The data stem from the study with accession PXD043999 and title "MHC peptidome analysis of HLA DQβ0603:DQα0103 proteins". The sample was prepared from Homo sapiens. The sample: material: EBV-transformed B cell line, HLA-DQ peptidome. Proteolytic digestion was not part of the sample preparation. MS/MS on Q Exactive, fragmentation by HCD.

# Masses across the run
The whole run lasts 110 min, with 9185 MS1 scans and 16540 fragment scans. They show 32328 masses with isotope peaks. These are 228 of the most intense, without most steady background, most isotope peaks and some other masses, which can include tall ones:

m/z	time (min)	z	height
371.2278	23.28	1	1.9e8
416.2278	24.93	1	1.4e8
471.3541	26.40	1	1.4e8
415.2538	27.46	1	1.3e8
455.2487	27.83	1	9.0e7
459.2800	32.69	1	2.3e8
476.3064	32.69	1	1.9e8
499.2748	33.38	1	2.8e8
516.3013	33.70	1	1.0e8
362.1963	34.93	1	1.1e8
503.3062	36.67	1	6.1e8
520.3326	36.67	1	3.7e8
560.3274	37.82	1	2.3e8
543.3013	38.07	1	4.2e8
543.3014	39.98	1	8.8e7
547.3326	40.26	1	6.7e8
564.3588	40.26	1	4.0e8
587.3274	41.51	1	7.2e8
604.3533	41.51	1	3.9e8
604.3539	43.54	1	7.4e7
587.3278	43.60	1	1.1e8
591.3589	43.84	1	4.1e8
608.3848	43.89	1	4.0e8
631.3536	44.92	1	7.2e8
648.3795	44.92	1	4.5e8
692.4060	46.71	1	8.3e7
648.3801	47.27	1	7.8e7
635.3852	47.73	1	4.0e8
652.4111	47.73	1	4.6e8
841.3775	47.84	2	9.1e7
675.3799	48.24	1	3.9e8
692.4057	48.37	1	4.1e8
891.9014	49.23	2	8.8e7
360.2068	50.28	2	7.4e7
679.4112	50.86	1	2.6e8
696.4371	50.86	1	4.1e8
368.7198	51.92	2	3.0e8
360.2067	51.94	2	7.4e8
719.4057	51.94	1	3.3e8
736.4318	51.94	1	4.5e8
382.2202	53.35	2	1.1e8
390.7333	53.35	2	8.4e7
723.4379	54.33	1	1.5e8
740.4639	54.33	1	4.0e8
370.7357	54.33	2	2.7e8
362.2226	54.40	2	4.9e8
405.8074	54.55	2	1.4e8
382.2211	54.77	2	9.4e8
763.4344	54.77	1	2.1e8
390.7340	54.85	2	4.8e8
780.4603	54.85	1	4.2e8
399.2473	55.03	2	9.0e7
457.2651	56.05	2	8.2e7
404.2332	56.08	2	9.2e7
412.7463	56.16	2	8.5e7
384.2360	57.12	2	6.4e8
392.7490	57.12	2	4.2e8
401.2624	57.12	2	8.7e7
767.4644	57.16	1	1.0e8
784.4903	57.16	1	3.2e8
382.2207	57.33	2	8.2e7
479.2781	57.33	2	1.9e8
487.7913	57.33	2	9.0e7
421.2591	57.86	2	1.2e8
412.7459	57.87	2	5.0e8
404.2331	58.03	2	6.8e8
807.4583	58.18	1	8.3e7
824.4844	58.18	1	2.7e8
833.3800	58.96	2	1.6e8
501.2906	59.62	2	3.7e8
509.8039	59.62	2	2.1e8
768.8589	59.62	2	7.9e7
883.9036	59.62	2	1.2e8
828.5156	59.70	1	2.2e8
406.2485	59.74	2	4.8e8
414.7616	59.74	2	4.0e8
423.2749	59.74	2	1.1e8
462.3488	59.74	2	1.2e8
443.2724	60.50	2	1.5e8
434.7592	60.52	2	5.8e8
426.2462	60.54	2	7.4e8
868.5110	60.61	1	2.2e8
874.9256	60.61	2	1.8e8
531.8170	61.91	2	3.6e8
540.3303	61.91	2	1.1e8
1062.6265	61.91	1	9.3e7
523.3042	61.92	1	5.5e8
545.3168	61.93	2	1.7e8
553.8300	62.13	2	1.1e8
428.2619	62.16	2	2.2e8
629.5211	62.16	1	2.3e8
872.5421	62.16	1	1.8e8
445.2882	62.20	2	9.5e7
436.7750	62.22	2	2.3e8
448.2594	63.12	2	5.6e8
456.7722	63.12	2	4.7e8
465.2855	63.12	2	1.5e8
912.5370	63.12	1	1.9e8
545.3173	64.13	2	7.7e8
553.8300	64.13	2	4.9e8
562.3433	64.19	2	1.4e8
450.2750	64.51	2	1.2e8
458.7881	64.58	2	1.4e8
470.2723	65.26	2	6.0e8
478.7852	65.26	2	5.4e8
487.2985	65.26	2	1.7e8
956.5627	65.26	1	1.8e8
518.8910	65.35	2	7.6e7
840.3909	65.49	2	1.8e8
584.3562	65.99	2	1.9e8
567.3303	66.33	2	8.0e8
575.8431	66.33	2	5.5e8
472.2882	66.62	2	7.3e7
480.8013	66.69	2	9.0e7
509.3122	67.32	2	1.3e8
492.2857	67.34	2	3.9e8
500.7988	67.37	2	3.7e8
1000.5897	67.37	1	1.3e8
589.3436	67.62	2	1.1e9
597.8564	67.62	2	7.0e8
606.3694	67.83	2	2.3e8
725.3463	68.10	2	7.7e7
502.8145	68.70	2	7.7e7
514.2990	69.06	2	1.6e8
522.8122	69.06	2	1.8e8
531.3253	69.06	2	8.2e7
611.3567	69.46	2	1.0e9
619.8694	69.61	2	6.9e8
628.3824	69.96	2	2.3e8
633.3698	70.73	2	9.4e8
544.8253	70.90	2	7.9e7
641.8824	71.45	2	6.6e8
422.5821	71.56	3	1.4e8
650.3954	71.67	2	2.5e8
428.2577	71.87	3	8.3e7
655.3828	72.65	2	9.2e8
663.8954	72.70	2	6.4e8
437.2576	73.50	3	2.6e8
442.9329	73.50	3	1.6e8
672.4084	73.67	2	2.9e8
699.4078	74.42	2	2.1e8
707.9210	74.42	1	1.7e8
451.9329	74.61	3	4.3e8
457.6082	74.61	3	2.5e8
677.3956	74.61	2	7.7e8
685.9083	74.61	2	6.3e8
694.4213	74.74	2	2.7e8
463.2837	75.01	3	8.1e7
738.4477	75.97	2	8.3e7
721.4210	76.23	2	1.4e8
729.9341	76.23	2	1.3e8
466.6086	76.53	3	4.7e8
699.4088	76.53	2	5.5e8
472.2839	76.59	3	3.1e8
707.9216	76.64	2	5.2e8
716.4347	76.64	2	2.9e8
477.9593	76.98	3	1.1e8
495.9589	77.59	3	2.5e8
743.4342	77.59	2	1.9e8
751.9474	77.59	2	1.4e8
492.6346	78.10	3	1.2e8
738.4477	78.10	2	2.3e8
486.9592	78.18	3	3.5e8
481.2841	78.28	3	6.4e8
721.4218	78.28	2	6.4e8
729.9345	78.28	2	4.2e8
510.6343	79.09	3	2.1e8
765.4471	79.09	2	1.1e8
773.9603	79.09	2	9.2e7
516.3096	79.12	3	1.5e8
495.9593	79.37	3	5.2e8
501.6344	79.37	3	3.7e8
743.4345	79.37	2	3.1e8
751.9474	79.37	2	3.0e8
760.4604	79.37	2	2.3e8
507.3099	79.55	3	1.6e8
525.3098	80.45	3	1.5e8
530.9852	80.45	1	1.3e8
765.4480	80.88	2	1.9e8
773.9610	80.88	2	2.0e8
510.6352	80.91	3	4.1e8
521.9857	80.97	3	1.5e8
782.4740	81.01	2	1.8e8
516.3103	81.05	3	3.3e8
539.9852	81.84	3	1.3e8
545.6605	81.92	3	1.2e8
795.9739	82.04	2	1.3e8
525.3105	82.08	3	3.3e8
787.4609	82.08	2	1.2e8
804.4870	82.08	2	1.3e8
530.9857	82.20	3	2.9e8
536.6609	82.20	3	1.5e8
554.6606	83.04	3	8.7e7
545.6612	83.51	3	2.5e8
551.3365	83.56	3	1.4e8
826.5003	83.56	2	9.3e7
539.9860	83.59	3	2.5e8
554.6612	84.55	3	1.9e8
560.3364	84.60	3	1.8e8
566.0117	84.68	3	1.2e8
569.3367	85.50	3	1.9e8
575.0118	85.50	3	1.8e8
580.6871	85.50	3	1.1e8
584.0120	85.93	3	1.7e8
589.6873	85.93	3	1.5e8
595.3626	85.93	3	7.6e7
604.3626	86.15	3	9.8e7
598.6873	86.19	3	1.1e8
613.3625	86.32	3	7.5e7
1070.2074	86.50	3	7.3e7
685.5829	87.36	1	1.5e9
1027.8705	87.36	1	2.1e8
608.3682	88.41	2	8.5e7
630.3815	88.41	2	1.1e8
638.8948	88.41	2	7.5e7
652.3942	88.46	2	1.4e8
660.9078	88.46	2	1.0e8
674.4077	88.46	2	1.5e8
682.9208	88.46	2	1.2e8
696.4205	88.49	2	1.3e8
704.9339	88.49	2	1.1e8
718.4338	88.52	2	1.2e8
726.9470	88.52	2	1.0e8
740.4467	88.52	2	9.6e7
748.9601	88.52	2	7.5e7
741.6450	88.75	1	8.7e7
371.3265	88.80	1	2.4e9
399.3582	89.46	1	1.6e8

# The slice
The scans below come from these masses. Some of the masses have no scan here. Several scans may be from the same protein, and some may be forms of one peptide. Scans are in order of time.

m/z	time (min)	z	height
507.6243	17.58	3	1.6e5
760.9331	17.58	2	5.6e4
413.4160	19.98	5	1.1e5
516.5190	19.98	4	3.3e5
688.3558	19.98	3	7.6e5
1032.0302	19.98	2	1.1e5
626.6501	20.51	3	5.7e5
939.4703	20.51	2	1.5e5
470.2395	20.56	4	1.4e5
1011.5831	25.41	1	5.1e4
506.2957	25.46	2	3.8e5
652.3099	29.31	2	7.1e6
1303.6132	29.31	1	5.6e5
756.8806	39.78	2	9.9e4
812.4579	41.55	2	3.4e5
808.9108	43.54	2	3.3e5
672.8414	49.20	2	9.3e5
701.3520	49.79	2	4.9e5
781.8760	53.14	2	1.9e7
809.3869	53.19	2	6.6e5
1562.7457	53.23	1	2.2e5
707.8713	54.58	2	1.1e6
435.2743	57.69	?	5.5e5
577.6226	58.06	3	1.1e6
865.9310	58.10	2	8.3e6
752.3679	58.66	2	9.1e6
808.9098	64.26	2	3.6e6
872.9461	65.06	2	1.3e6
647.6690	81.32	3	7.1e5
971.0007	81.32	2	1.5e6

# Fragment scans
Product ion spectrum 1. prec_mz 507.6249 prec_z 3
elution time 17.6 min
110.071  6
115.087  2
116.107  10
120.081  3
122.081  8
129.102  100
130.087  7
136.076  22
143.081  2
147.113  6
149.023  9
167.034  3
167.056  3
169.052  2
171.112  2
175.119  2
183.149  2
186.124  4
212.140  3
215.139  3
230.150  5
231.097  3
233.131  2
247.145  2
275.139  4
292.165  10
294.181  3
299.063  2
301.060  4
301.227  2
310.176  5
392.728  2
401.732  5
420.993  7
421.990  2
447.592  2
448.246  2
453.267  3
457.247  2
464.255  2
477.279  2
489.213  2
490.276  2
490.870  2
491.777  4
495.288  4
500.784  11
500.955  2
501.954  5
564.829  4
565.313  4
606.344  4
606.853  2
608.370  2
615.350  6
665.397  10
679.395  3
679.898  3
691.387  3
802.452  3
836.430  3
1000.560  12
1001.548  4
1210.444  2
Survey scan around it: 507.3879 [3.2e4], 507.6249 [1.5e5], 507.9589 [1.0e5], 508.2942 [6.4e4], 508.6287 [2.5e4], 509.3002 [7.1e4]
Call: YKTKPTHGIGKYK
Posterior probability: 99%
Other contenders: none
Ions assigned: 110.07 [immonium H] | 129.10 [y1-H2O] | 130.09 [y1-NH3] | 136.08 [immonium Y] | 147.11 [y1] | 275.14 [b2-NH3] | 292.17 [b2] | 310.18 [y2] | 401.73 [y7++] | 448.25 [b8-H2O++] | 453.27 [y12+++] | 457.25 [b8++] | 477.28 [y4-H2O] | 491.78 [y9-H2O++] | 495.29 [y4] | 500.78 [y9++] | 501.95 [prec-NH3+++] | 564.83 [y10++] | 606.34 [b11++] | 608.37 [y5] | 615.35 [y11++] | 665.40 [y6] | 679.40 [y12++] | 679.90 [y12++ isotope] | 802.45 [y7] | 1000.56 [y9]

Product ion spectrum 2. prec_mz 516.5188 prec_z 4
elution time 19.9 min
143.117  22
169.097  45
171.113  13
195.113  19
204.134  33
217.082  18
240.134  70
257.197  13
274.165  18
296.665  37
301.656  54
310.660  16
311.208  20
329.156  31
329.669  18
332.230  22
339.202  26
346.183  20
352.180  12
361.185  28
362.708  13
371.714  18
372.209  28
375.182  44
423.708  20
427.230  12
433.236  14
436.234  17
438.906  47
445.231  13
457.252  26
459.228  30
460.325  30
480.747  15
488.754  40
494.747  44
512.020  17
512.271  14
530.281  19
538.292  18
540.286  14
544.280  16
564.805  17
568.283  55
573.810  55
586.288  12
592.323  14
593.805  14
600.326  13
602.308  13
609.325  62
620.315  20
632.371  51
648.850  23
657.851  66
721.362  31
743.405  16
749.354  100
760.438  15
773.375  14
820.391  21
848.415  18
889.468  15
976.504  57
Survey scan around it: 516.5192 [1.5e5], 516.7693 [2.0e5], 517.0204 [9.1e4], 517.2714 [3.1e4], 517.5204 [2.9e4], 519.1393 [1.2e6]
Call: GRDKYEPAAVSEQGDKKGK
Posterior probability: 99%
Other contenders: none
Ions assigned: 143.12 [int. AV-CO] | 169.10 [int. PA] | 171.11 [int. AV] | 204.13 [y2] | 217.08 [int. SE] | 240.13 [int. PAA] | 257.20 [int. KK] | 301.66 [b5-H2O++] | 310.66 [b5++] | 329.16 [b3] | 332.23 [y3] | 339.20 [int. PAAV] | 371.71 [y7-H2O++] | 372.21 [y7-NH3++] | 375.18 [b6++] | 423.71 [b7++] | 436.23 [y8-H2O++] | 438.91 [y13+++] | 457.25 [b4] | 459.23 [b8++] | 460.33 [y4] | 488.75 [y9++] | 494.75 [b9++] | 512.02 [prec-H2O++++] | 512.27 [prec-H2O++++ isotope] | 538.29 [y10++] | 544.28 [b10++] | 564.81 [y11-H2O++] | 573.81 [y11++] | 592.32 [a5] | 600.33 [y12-H2O++] | 602.31 [b5-H2O] | 609.33 [y12++] | 620.32 [b5] | 632.37 [y6] | 648.85 [y13-H2O++] | 657.85 [y13++] | 721.36 [a6] | 743.41 [y7-NH3] | 749.35 [b6] | 760.44 [y7] | 889.47 [y8] | 976.50 [y9]

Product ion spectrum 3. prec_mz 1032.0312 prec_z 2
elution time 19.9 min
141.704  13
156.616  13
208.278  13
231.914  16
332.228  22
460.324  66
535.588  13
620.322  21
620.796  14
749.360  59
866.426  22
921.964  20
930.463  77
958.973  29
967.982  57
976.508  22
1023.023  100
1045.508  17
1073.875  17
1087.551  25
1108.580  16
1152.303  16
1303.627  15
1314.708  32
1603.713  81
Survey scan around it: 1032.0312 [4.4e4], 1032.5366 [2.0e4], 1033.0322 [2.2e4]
The same neutral mass as scan 2, at another charge and at about the same time. Recurring here: that scan's b5, b6, y3, y4 and y9.
Call: GRDKYEPAAVSEQGDKKGK
Posterior probability: 90%
Other contenders: none
Ions assigned: 332.23 [y3] | 460.32 [y4] | 620.32 [b5] | 749.36 [b6] | 866.43 [b16++] | 921.96 [b17-NH3++] | 930.46 [b17++] | 958.97 [b18++] | 976.51 [y9] | 1023.02 [prec-H2O++] | 1087.55 [b10] | 1303.63 [b12] | 1314.71 [y13] | 1603.71 [b15]

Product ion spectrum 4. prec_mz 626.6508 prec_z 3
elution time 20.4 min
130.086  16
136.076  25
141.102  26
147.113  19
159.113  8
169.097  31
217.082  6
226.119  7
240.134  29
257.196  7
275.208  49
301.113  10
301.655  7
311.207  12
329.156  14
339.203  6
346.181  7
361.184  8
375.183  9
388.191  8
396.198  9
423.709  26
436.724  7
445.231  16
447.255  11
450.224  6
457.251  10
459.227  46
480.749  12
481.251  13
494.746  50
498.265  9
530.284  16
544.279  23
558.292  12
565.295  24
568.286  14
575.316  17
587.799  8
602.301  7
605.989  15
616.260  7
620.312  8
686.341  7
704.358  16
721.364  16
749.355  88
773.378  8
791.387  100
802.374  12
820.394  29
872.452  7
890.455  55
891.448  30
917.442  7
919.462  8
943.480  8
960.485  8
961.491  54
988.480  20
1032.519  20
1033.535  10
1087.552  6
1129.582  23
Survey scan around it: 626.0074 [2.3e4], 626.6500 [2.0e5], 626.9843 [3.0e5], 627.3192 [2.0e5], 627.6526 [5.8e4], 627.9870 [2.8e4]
Against scan 2, the neutral mass is about 185.12 Da lighter. The peaks in common include scan 2's b4, b5, b6, b6++, b7++, b8++, b9++ and b10++. Shifted by that mass: scan 2's y3 to 147.11 (y1 here), y4 to 275.21 (y2 here), y6 to 447.26 (y4 here), y7 to 575.32 (y5 here), y8 to 704.36 (y6 here).
Call: GRDKYEPAAVSEQGDKK
Posterior probability: 99%
Other contenders: none
Ions assigned: 130.09 [y1-NH3] | 136.08 [immonium Y] | 141.10 [int. PA-CO] | 147.11 [y1] | 169.10 [int. PA] | 217.08 [int. SE] | 240.13 [int. PAA] | 257.20 [y2-H2O] | 275.21 [y2] | 301.11 [int. QGD] | 301.66 [b5-H2O++] | 329.16 [b3] | 339.20 [int. PAAV] | 375.18 [b6++] | 396.20 [y7++] | 423.71 [b7++] | 436.72 [y8-H2O++] | 447.26 [y4] | 450.22 [b8-H2O++] | 457.25 [b4] | 459.23 [b8++] | 481.25 [y9++] | 494.75 [b9++] | 544.28 [b10++] | 558.29 [y5-NH3] | 565.30 [y11++] | 575.32 [y5] | 587.80 [b11++] | 602.30 [b5-H2O] | 620.31 [b5] | 686.34 [y6-H2O] | 704.36 [y6] | 721.36 [a6] | 749.36 [b6] | 773.38 [y7-H2O] | 791.39 [y7] | 802.37 [b15++] | 872.45 [y8-H2O] | 890.46 [y8] | 917.44 [b8] | 943.48 [y9-H2O] | 960.49 [a9] | 961.49 [y9] | 988.48 [b9] | 1087.55 [b10] | 1129.58 [y11]

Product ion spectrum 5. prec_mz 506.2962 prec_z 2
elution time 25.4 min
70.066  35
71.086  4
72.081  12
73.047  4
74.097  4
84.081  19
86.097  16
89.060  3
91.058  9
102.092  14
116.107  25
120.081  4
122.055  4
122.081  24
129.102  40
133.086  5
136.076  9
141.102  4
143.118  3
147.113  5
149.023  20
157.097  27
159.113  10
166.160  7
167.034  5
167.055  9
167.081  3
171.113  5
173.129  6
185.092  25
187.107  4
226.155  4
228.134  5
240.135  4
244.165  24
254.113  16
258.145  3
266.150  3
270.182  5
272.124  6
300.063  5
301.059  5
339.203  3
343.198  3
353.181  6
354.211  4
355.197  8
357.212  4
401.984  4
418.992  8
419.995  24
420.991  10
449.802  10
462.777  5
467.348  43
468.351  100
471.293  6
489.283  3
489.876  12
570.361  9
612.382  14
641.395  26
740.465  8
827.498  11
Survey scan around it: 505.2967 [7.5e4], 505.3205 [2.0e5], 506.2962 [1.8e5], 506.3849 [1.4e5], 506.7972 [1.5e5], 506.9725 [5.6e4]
Call: SPSVAVVQPK
Posterior probability: 99%
Other contenders: none
Ions assigned: 70.07 [immonium P] | 72.08 [immonium V] | 84.08 [immonium K-NH3] | 129.10 [y1-H2O] | 147.11 [y1] | 157.10 [a2] | 167.08 [b2-H2O] | 185.09 [b2] | 226.16 [y2-H2O] | 240.14 [int. SVA-H2O] | 244.17 [y2] | 254.11 [b3-H2O] | 258.15 [int. SVA] | 270.18 [int. VAV] | 272.12 [b3] | 353.18 [b4-H2O] | 354.21 [y3-H2O] | 355.20 [y3-NH3] | 357.21 [int. SVAV] | 462.78 [y9++] | 471.29 [y4] | 570.36 [y5] | 641.40 [y6] | 740.47 [y7] | 827.50 [y8]

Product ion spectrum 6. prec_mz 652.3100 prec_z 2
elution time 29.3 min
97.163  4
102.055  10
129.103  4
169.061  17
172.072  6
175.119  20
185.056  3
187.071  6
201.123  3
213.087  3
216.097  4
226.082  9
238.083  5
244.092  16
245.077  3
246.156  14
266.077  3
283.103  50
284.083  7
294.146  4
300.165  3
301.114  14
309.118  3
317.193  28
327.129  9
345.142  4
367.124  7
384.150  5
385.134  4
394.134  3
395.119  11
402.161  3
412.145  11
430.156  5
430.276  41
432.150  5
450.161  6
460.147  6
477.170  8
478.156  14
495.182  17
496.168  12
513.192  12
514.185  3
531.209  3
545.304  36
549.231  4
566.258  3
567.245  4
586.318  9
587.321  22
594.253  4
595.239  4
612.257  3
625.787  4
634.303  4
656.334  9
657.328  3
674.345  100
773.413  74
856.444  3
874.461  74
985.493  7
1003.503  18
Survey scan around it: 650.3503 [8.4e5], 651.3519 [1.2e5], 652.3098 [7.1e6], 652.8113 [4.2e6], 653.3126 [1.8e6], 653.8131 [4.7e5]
Call: EGNETVEDIAAR
Posterior probability: 99%
Other contenders: none
Ions assigned: 102.06 [a1] | 169.06 [b2-H2O] | 172.07 [int. GN] | 175.12 [y1] | 187.07 [b2] | 201.12 [int. TV] | 216.10 [int. NE-CO] | 226.08 [int. NE-H2O] | 244.09 [int. NE] | 245.08 [int. ED] | 246.16 [y2] | 283.10 [b3-H2O] | 300.17 [y3-NH3] | 301.11 [b3] | 317.19 [y3] | 327.13 [int. NET-H2O] | 345.14 [int. NET] | 402.16 [a4] | 412.15 [b4-H2O] | 430.16 [b4] | 430.28 [y4] | 513.19 [b5-H2O] | 545.30 [y5] | 612.26 [b6-H2O] | 656.33 [y6-H2O] | 674.35 [y6] | 773.41 [y7] | 856.44 [y8-H2O] | 874.46 [y8] | 985.49 [y9-H2O] | 1003.50 [y9]

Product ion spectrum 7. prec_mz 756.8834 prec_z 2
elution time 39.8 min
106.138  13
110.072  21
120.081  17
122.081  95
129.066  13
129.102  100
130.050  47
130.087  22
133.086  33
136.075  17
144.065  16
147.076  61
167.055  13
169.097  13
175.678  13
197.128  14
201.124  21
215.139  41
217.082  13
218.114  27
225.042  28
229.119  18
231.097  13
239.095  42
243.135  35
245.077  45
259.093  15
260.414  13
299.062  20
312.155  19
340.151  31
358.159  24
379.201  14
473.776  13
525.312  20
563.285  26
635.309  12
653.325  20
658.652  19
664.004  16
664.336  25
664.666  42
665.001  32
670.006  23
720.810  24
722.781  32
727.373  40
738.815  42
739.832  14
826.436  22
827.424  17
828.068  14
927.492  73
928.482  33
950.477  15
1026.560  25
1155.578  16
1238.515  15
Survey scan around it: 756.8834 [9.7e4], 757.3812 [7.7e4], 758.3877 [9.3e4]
Call: EDLEVTVSDHIQK
Posterior probability: 99%
Other contenders: none
Ions assigned: 110.07 [immonium H] | 129.10 [y1-H2O] | 130.09 [y1-NH3] | 217.08 [a2] | 245.08 [b2] | 340.15 [b3-H2O] | 358.16 [b3] | 525.31 [y4] | 727.37 [y6] | 826.44 [y7] | 927.49 [y8] | 1026.56 [y9] | 1155.58 [y10]

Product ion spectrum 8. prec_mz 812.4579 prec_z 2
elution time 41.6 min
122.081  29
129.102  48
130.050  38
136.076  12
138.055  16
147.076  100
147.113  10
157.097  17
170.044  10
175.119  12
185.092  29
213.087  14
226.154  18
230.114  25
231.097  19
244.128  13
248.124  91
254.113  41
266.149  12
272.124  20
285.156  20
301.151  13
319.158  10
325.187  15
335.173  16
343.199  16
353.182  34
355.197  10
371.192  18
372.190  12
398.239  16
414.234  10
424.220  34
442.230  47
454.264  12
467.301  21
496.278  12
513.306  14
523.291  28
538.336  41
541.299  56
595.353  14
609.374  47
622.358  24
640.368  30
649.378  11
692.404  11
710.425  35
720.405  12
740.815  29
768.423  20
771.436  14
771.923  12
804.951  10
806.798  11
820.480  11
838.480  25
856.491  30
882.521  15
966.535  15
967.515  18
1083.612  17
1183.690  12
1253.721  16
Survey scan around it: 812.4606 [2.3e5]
Against scan 5, this peptide measures about 612.32 Da heavier. Shared peaks include that scan's b2 and b3. Moved by the same mass: scan 5's y2 to 856.49 (y9 here), y4 to 1083.61 (y11 here), y6 to 1253.72 (y13 here).
Call: SPSVAVVQPKAAVAATQ
Posterior probability: 99%
Other contenders: none
Ions assigned: 130.05 [y1-NH3] | 147.08 [y1] | 157.10 [a2] | 185.09 [b2] | 226.15 [int. PK] | 230.11 [y2-H2O] | 231.10 [y2-NH3] | 244.13 [a3] | 248.12 [y2] | 254.11 [b3-H2O] | 272.12 [b3] | 301.15 [y3-H2O] | 319.16 [y3] | 325.19 [int. VQP] | 343.20 [a4] | 353.18 [b4-H2O] | 355.20 [int. PSVA] | 371.19 [b4] | 372.19 [y4-H2O] | 398.24 [int. AVVQ] | 414.23 [a5] | 424.22 [b5-H2O] | 442.23 [b5] | 454.26 [int. PSVAV] | 467.30 [int. PKAAV] | 513.31 [a6] | 523.29 [b6-H2O] | 538.34 [int. PKAAVA] | 541.30 [b6] | 622.36 [b7-H2O] | 640.37 [b7] | 768.42 [b8] | 838.48 [y9-H2O] | 856.49 [y9] | 966.54 [y10-H2O] | 967.52 [y10-NH3] | 1083.61 [y11] | 1253.72 [y13]

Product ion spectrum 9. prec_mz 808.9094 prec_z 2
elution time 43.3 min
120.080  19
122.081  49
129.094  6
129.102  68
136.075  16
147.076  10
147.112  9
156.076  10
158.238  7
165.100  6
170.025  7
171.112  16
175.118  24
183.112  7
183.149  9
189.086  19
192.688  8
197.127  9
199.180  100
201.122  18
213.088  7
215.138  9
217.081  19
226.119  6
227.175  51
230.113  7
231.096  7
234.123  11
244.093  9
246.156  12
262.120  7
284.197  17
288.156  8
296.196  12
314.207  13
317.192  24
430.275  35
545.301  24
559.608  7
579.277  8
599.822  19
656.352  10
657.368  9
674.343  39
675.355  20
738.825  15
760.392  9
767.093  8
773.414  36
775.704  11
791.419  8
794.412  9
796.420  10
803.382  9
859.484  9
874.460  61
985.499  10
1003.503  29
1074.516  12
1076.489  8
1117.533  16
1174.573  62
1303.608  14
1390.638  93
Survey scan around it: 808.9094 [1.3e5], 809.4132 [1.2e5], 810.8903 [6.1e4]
Against scan 6, this peptide measures about 313.20 Da heavier. The peaks in common include that scan's y2, y3, y4, y5, y6, y7, y8 and y9.
Call: IISEGNETVEDIAAR
Posterior probability: 99%
Other contenders: none
Ions assigned: 175.12 [y1] | 183.11 [int. IS-H2O] | 189.09 [int. SE-CO] | 199.18 [a2] | 201.12 [int. IS] | 213.09 [int. ET-H2O] | 217.08 [int. SE] | 227.18 [b2] | 231.10 [int. ET] | 244.09 [int. NE] | 246.16 [y2] | 296.20 [b3-H2O] | 314.21 [b3] | 317.19 [y3] | 430.28 [y4] | 545.30 [y5] | 579.28 [y11-NH3++] | 674.34 [y6] | 773.41 [y7] | 874.46 [y8] | 985.50 [y9-H2O] | 1003.50 [y9] | 1117.53 [y10] | 1174.57 [y11] | 1303.61 [y12] | 1390.64 [y13]

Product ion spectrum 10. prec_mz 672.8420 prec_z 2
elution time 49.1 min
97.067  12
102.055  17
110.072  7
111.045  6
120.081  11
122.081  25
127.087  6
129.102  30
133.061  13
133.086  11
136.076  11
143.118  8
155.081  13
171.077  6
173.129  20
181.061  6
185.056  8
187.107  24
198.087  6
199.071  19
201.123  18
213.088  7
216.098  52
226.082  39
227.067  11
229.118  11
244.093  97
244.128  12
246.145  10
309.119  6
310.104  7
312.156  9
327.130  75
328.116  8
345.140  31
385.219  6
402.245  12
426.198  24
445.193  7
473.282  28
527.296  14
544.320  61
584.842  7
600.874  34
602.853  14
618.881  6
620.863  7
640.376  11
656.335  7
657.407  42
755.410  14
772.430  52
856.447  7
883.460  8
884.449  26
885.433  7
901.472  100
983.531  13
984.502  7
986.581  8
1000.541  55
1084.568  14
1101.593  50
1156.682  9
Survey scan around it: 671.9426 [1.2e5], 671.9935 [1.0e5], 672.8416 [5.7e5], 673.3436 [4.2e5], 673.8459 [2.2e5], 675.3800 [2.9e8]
Call: NETVEDIAARLN
Posterior probability: 99%
Other contenders: none
Ions assigned: 102.06 [immonium E] | 133.06 [y1] | 173.13 [int. TV-CO] | 201.12 [int. TV] | 216.10 [a2] | 226.08 [b2-H2O] | 227.07 [b2-NH3] | 229.12 [y2-NH3] | 244.09 [b2] | 246.15 [y2] | 327.13 [b3-H2O] | 328.12 [b3-NH3] | 345.14 [b3] | 385.22 [y3-NH3] | 402.25 [y3] | 426.20 [b4-H2O] | 445.19 [int. TVED] | 473.28 [y4] | 527.30 [y5-NH3] | 544.32 [y5] | 640.38 [y6-NH3] | 657.41 [y6] | 755.41 [y7-NH3] | 772.43 [y7] | 883.46 [y8-H2O] | 884.45 [y8-NH3] | 901.47 [y8] | 1000.54 [y9] | 1084.57 [y10-NH3] | 1101.59 [y10]

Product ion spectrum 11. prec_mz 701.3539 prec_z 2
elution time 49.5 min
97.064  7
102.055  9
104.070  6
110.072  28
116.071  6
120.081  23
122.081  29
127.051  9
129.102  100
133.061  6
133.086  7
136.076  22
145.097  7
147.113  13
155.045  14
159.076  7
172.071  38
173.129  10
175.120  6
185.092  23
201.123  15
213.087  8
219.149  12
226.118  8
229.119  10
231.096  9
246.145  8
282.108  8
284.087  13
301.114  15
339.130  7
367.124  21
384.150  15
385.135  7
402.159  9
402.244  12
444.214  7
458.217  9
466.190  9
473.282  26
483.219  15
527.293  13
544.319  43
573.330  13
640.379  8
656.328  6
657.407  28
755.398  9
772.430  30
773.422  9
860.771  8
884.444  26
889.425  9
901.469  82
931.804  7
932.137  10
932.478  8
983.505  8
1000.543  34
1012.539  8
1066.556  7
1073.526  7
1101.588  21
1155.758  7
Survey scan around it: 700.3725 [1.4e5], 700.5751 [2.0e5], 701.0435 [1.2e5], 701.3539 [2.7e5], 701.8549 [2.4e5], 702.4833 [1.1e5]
Against scan 10, this peptide measures about 57.02 Da heavier. Shared peaks include scan 10's y3, y4, y5, y6, y7, y8, y9 and y10. Shifted by that mass: that scan's b2 to 301.11 (b3 here), b3 to 402.16 (b4 here).
Call: GNETVEDIAARLN
Posterior probability: 99%
Other contenders: none
Ions assigned: 102.06 [immonium E] | 133.06 [y1] | 155.05 [b2-NH3] | 172.07 [b2] | 173.13 [int. TV-CO] | 201.12 [int. TV] | 213.09 [int. ET-H2O] | 229.12 [y2-NH3] | 231.10 [int. ET] | 246.15 [y2] | 284.09 [b3-NH3] | 301.11 [b3] | 384.15 [b4-H2O] | 385.14 [b4-NH3] | 402.16 [b4] | 402.24 [y3] | 473.28 [y4] | 483.22 [b5-H2O] | 527.29 [y5-NH3] | 544.32 [y5] | 640.38 [y6-NH3] | 657.41 [y6] | 755.40 [y7-NH3] | 772.43 [y7] | 884.44 [y8-NH3] | 901.47 [y8] | 983.51 [y9-NH3] | 1000.54 [y9] | 1101.59 [y10]

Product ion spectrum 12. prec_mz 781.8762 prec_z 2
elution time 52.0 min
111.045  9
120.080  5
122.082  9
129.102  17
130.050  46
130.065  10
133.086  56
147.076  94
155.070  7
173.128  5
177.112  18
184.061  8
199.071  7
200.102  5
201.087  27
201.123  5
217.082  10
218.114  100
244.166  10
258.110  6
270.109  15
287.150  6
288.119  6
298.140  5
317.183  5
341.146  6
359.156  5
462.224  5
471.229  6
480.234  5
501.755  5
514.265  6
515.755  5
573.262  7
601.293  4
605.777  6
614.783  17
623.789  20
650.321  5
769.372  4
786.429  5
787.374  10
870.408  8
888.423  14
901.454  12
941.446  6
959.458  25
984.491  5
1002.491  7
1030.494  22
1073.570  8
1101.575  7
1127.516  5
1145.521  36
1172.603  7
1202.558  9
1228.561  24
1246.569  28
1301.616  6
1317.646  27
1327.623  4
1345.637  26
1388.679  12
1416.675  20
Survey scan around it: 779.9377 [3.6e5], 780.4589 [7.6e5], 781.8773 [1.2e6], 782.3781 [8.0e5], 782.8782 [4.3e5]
Call: EDLRSWTAADTVAQ
Posterior probability: 99%
Other contenders: none
Ions assigned: 130.05 [y1-NH3] | 147.08 [y1] | 173.13 [int. TV-CO] | 200.10 [y2-H2O] | 201.09 [y2-NH3] | 201.12 [int. TV] | 217.08 [a2] | 218.11 [y2] | 258.11 [int. AAD] | 270.11 [int. ADT-H2O] | 288.12 [int. ADT] | 317.18 [y3] | 359.16 [int. TAAD] | 471.23 [b8-H2O++] | 480.23 [b8++] | 514.27 [b4] | 515.76 [b9++] | 573.26 [b10++] | 601.29 [b5] | 614.78 [b11-H2O++] | 623.79 [b11++] | 787.37 [b6] | 870.41 [b7-H2O] | 888.42 [b7] | 941.45 [b8-H2O] | 959.46 [b8] | 1030.49 [b9] | 1127.52 [b10-H2O] | 1145.52 [b10] | 1228.56 [b11-H2O] | 1246.57 [b11] | 1317.65 [a12] | 1327.62 [b12-H2O] | 1345.64 [b12] | 1388.68 [a13] | 1416.68 [b13]

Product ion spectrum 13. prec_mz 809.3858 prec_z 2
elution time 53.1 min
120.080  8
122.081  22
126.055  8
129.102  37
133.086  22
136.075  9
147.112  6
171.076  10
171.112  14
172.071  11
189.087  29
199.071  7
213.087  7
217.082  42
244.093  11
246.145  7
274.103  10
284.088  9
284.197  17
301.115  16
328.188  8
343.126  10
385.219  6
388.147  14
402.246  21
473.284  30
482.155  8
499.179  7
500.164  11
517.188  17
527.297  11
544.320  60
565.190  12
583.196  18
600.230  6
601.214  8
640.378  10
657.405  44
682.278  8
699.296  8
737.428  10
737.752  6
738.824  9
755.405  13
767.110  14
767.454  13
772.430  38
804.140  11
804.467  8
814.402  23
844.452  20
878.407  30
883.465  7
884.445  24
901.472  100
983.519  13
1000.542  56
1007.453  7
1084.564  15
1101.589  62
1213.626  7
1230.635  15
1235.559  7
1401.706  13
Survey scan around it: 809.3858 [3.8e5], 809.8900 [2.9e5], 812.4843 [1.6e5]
Against scan 11, the neutral mass is about 216.06 Da heavier. Shared peaks include scan 11's y3, y4, y5, y6, y7, y8, y9 and y10. Shifted by that mass: that scan's b3 to 517.19 (b5 here).
Call: SEGNETVEDIAARLN
Posterior probability: 99%
Other contenders: none
Ions assigned: 172.07 [int. GN] | 189.09 [a2] | 199.07 [b2-H2O] | 217.08 [b2] | 244.09 [int. NE] | 246.15 [y2] | 274.10 [b3] | 301.12 [int. EGN] | 385.22 [y3-NH3] | 388.15 [b4] | 402.25 [y3] | 473.28 [y4] | 499.18 [b5-H2O] | 500.16 [b5-NH3] | 517.19 [b5] | 527.30 [y5-NH3] | 544.32 [y5] | 600.23 [b6-H2O] | 601.21 [b6-NH3] | 640.38 [y6-NH3] | 657.41 [y6] | 699.30 [b7-H2O] | 755.41 [y7-NH3] | 772.43 [y7] | 883.47 [y8-H2O] | 884.45 [y8-NH3] | 901.47 [y8] | 983.52 [y9-NH3] | 1000.54 [y9] | 1084.56 [y10-NH3] | 1101.59 [y10] | 1230.64 [y11] | 1401.71 [y13]

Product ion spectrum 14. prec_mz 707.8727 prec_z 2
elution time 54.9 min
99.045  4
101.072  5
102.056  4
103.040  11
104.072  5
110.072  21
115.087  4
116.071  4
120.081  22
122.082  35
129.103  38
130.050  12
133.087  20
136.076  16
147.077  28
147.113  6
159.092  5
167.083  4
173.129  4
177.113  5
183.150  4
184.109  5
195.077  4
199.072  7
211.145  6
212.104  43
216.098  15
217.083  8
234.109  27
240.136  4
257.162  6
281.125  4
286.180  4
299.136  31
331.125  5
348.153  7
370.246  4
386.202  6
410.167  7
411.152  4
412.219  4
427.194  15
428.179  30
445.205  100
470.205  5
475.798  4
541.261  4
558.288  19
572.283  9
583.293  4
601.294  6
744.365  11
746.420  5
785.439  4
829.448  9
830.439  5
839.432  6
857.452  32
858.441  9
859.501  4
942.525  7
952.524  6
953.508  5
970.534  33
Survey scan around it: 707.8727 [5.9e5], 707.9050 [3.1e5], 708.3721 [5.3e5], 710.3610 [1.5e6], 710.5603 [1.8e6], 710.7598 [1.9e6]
Call: KQEWTAIIPNSQ
Posterior probability: 99%
Other contenders: none
Ions assigned: 101.07 [immonium Q] | 102.06 [immonium E] | 130.05 [y1-NH3] | 147.08 [y1] | 159.09 [immonium W] | 183.15 [int. IP-CO] | 184.11 [int. PN-CO] | 211.15 [int. IP] | 212.10 [int. PN] | 216.10 [y2-H2O] | 217.08 [y2-NH3] | 234.11 [y2] | 240.14 [b2-NH3] | 257.16 [b2] | 281.13 [int. PNS-H2O] | 299.14 [int. PNS] | 331.13 [y3-NH3] | 348.15 [y3] | 386.20 [b3] | 412.22 [int. IPNS] | 427.19 [y4-H2O] | 428.18 [y4-NH3] | 445.21 [y4] | 541.26 [y5-NH3] | 558.29 [y5] | 572.28 [b4] | 744.37 [b6] | 839.43 [b7-H2O] | 857.45 [b7] | 952.52 [b8-H2O] | 953.51 [b8-NH3] | 970.53 [b8]

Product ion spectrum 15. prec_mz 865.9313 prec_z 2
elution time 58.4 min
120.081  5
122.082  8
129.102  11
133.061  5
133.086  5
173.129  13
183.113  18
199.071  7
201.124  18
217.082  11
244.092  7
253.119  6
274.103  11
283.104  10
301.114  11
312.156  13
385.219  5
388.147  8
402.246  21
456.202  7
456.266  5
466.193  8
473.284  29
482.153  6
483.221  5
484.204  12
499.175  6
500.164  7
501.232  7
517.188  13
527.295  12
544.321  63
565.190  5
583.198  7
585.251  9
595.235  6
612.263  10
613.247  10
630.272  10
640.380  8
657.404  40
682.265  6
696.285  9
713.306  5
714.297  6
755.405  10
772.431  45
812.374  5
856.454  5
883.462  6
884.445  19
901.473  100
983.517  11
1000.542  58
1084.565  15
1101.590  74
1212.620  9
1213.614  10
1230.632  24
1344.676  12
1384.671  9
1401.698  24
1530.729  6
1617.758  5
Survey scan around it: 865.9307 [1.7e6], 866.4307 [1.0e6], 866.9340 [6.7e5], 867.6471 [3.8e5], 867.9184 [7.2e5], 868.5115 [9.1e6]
Relative to scan 13, this peptide measures about 113.09 Da heavier. Shared peaks include that scan's y5, y6, y7, y8, y9, y10, y11 and y13. Shifted by that mass: scan 13's b4 to 501.23 (b5 here), b5 to 630.27 (b6 here).
Call: ISEGNETVEDIAARLN
Posterior probability: 99%
Other contenders: none
Ions assigned: 133.06 [y1] | 173.13 [a2] | 183.11 [b2-H2O] | 199.07 [int. SE-H2O] | 201.12 [b2] | 217.08 [int. SE] | 244.09 [int. NE] | 274.10 [int. SEG] | 283.10 [int. EGN-H2O] | 301.11 [int. EGN] | 312.16 [b3-H2O] | 385.22 [y3-NH3] | 388.15 [int. SEGN] | 402.25 [y3] | 473.28 [y4] | 483.22 [b5-H2O] | 484.20 [b5-NH3] | 501.23 [b5] | 527.30 [y5-NH3] | 544.32 [y5] | 612.26 [b6-H2O] | 613.25 [b6-NH3] | 630.27 [b6] | 640.38 [y6-NH3] | 657.40 [y6] | 713.31 [b7-H2O] | 714.30 [b7-NH3] | 755.41 [y7-NH3] | 772.43 [y7] | 812.37 [b8-H2O] | 883.46 [y8-H2O] | 884.45 [y8-NH3] | 901.47 [y8] | 983.52 [y9-NH3] | 1000.54 [y9] | 1084.57 [y10-NH3] | 1101.59 [y10] | 1212.62 [y11-H2O] | 1213.61 [y11-NH3] | 1230.63 [y11] | 1344.68 [y12] | 1384.67 [y13-NH3] | 1401.70 [y13] | 1530.73 [y14] | 1617.76 [y15]

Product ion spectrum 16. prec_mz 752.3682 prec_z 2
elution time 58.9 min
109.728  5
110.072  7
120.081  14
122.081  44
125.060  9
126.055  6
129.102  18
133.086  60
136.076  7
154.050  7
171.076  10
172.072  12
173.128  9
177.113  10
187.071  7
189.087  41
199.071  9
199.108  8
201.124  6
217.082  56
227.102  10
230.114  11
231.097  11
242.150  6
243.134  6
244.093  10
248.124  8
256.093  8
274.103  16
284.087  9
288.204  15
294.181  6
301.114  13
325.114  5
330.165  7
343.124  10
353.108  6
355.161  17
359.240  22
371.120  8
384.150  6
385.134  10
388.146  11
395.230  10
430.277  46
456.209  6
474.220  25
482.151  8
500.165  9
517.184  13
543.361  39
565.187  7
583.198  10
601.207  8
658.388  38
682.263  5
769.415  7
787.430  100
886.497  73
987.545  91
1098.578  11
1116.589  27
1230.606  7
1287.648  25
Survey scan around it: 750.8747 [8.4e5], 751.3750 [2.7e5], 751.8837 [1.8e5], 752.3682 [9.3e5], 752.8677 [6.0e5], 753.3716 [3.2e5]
Compared with scan 13, the neutral mass is about 114.04 Da lighter. Recurring here: that scan's b2, b3, b4 and b5. Shifted by that mass: scan 13's y3 to 288.20 (y2 here), y4 to 359.24 (y3 here), y5 to 430.28 (y4 here), y6 to 543.36 (y5 here), y7 to 658.39 (y6 here).
Call: SEGNETVEDIAARL
Posterior probability: 99%
Other contenders: none
Ions assigned: 172.07 [int. GN] | 173.13 [int. TV-CO] | 187.07 [int. EG] | 189.09 [a2] | 199.07 [b2-H2O] | 201.12 [int. TV] | 217.08 [b2] | 231.10 [int. ET] | 244.09 [int. NE] | 256.09 [b3-H2O] | 274.10 [b3] | 288.20 [y2] | 301.11 [int. EGN] | 330.17 [int. ETV] | 359.24 [y3] | 371.12 [b4-NH3] | 388.15 [b4] | 430.28 [y4] | 500.17 [b5-NH3] | 517.18 [b5] | 543.36 [y5] | 601.21 [b6-NH3] | 658.39 [y6] | 769.42 [y7-H2O] | 787.43 [y7] | 886.50 [y8] | 987.55 [y9] | 1098.58 [y10-H2O] | 1116.59 [y10] | 1287.65 [y12]

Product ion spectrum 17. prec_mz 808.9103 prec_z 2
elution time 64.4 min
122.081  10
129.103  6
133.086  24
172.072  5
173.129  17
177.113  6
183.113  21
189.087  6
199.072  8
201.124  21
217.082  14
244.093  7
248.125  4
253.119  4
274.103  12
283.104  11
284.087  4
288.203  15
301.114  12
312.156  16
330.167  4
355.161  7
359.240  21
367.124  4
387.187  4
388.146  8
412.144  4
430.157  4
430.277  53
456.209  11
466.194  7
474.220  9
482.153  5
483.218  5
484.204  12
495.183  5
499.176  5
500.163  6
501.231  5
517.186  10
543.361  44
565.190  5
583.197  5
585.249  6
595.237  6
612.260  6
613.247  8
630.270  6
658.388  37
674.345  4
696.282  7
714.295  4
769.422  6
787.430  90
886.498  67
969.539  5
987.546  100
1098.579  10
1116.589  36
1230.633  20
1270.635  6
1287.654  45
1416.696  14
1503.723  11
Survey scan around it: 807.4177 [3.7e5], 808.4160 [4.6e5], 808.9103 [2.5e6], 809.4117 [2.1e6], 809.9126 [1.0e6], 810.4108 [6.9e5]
Compared with scan 16, this peptide measures about 113.08 Da heavier. Recurring here: that scan's y4, y5, y6, y7, y8, y9, y10 and y12. Shifted by that mass: that scan's b2 to 330.17 (b3 here), b3 to 387.19 (b4 here), b4 to 501.23 (b5 here), b5 to 630.27 (b6 here).
Call: ISEGNETVEDIAARL
Posterior probability: 99%
Other contenders: none
Ions assigned: 172.07 [int. GN] | 173.13 [a2] | 183.11 [b2-H2O] | 189.09 [int. SE-CO] | 199.07 [int. SE-H2O] | 201.12 [b2] | 217.08 [int. SE] | 244.09 [int. NE] | 274.10 [int. SEG] | 283.10 [int. EGN-H2O] | 288.20 [y2] | 301.11 [int. EGN] | 312.16 [b3-H2O] | 330.17 [b3] | 359.24 [y3] | 387.19 [b4] | 388.15 [int. SEGN] | 430.16 [int. EGNE] | 430.28 [y4] | 483.22 [b5-H2O] | 484.20 [b5-NH3] | 501.23 [b5] | 543.36 [y5] | 612.26 [b6-H2O] | 613.25 [b6-NH3] | 630.27 [b6] | 658.39 [y6] | 714.30 [b7-NH3] | 769.42 [y7-H2O] | 787.43 [y7] | 886.50 [y8] | 969.54 [y9-H2O] | 987.55 [y9] | 1098.58 [y10-H2O] | 1116.59 [y10] | 1230.63 [y11] | 1270.64 [y12-NH3] | 1287.65 [y12] | 1416.70 [y13] | 1503.72 [y14]

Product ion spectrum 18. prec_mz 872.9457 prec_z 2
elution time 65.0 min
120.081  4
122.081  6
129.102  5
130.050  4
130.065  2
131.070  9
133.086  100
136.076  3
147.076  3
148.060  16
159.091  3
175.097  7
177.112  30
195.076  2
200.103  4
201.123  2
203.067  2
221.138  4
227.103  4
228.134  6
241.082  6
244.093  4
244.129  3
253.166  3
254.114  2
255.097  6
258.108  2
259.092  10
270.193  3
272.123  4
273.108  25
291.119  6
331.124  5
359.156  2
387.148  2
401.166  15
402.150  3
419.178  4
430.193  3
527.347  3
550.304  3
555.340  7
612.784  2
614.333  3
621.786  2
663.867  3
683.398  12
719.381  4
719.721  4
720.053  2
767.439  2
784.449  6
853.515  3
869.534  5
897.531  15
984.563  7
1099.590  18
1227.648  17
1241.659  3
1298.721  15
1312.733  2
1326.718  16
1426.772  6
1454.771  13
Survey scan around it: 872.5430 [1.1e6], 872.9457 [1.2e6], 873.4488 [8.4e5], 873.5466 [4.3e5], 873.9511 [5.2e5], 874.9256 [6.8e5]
Call: LRWVQTLSEQVQEE
Posterior probability: 99%
Other contenders: none
Ions assigned: 130.05 [y1-H2O] | 148.06 [y1] | 159.09 [immonium W] | 253.17 [b2-NH3] | 259.09 [y2-H2O] | 270.19 [b2] | 387.15 [y3-H2O] | 527.35 [a4] | 555.34 [b4] | 683.40 [b5] | 784.45 [b6] | 869.53 [a7] | 897.53 [b7] | 984.56 [b8] | 1241.66 [b10]

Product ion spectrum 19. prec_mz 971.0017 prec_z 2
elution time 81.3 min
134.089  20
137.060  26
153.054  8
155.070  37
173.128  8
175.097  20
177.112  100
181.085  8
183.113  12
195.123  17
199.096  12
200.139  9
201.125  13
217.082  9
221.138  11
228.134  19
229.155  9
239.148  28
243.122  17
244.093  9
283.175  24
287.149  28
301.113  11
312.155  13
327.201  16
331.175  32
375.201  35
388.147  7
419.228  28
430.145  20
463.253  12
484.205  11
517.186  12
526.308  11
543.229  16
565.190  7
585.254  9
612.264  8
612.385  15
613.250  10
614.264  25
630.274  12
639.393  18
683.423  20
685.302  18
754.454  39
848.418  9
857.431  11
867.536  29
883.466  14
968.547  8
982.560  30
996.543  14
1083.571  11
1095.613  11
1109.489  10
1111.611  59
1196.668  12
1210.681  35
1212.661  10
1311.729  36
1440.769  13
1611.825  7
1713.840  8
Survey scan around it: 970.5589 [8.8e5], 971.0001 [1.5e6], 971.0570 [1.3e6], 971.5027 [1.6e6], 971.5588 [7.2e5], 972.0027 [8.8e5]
Compared with scan 15, this peptide measures about 210.14 Da heavier. The peaks in common include scan 15's b2 and b6. Shifted by that mass: that scan's y3 to 612.39 (y5 here), y4 to 683.42 (y6 here), y5 to 754.45 (y7 here), y6 to 867.54 (y8 here), y7 to 982.56 (y9 here).
Call: ISEGNETVEDIAARLNIP
Posterior probability: 99%
Other contenders: none
Ions assigned: 173.13 [a2] | 183.11 [b2-H2O] | 201.13 [b2] | 229.16 [y2] | 301.11 [int. EGN] | 312.16 [b3-H2O] | 388.15 [int. SEGN] | 484.21 [b5-NH3] | 612.26 [b6-H2O] | 612.39 [y5] | 613.25 [b6-NH3] | 630.27 [b6] | 683.42 [y6] | 754.45 [y7] | 848.42 [b16-NH3++] | 867.54 [y8] | 982.56 [y9] | 1111.61 [y10] | 1210.68 [y11] | 1311.73 [y12] | 1440.77 [y13] | 1611.83 [y15]

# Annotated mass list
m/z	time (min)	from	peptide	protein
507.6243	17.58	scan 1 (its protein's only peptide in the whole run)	YKTKPTHGIGKYK	MRPL48 (rests on one peptide)
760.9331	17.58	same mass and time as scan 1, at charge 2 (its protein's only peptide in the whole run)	YKTKPTHGIGKYK	MRPL48 (rests on one peptide)
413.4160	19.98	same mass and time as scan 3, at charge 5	GRDKYEPAAVSEQGDKKGK	ATP1A1
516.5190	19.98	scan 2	GRDKYEPAAVSEQGDKKGK	ATP1A1
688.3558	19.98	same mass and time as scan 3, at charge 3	GRDKYEPAAVSEQGDKKGK	ATP1A1
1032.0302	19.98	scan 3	GRDKYEPAAVSEQGDKKGK	ATP1A1
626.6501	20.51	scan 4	GRDKYEPAAVSEQGDKK	ATP1A1
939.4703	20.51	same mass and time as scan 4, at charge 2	GRDKYEPAAVSEQGDKK	ATP1A1
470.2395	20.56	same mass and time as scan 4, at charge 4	GRDKYEPAAVSEQGDKK	ATP1A1
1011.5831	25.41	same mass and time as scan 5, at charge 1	SPSVAVVQPK	SLC25A12
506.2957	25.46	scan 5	SPSVAVVQPK	SLC25A12
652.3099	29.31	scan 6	EGNETVEDIAAR	ATP1A1 (or a close relative)
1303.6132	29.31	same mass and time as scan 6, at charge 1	EGNETVEDIAAR	ATP1A1 (or a close relative)
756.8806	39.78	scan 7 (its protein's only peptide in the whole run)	EDLEVTVSDHIQK	COPG2 (rests on one peptide)
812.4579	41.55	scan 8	SPSVAVVQPKAAVAATQ	SLC25A12
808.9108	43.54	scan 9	IISEGNETVEDIAAR	ATP1A1 (or a close relative)
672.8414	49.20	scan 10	NETVEDIAARLN	ATP1A1 (or a close relative)
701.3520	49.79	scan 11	GNETVEDIAARLN	ATP1A1 (or a close relative)
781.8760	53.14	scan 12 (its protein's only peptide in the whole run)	EDLRSWTAADTVAQ	HLA-F (rests on one peptide)
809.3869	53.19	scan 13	SEGNETVEDIAARLN	ATP1A1 (or a close relative)
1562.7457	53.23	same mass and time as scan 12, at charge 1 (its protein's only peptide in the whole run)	EDLRSWTAADTVAQ	HLA-F (rests on one peptide)
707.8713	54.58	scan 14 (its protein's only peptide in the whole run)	KQEWTAIIPNSQ	ITFG1 (rests on one peptide)
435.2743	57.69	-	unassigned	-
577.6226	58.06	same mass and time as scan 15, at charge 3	ISEGNETVEDIAARLN	ATP1A1 (or a close relative)
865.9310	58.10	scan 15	ISEGNETVEDIAARLN	ATP1A1 (or a close relative)
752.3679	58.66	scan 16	SEGNETVEDIAARL	ATP1A1 (or a close relative)
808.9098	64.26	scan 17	ISEGNETVEDIAARL	ATP1A1 (or a close relative)
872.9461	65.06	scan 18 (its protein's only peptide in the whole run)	LRWVQTLSEQVQEE	APOE (rests on one peptide)
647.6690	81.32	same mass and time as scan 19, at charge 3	ISEGNETVEDIAARLNIP	ATP1A1 (or a close relative)
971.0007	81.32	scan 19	ISEGNETVEDIAARLNIP	ATP1A1 (or a close relative)

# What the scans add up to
- Scans 2, 3, 4, 6, 9, 10, 11, 13, 15, 16, 17 and 19: 11 peptides of Sodium/potassium-transporting ATPase subunit alpha-1 (ATP1A1, P05023). These scans cover residues 6-24 and 633-651 of its 1023 residues. 9 of the peptides could also come from a close relative.
- Scans 5 and 8: 2 peptides of Electrogenic aspartate/glutamate antiporter SLC25A12, mitochondrial (SLC25A12, O75746). These scans cover residues 662-678 of its 678 residues.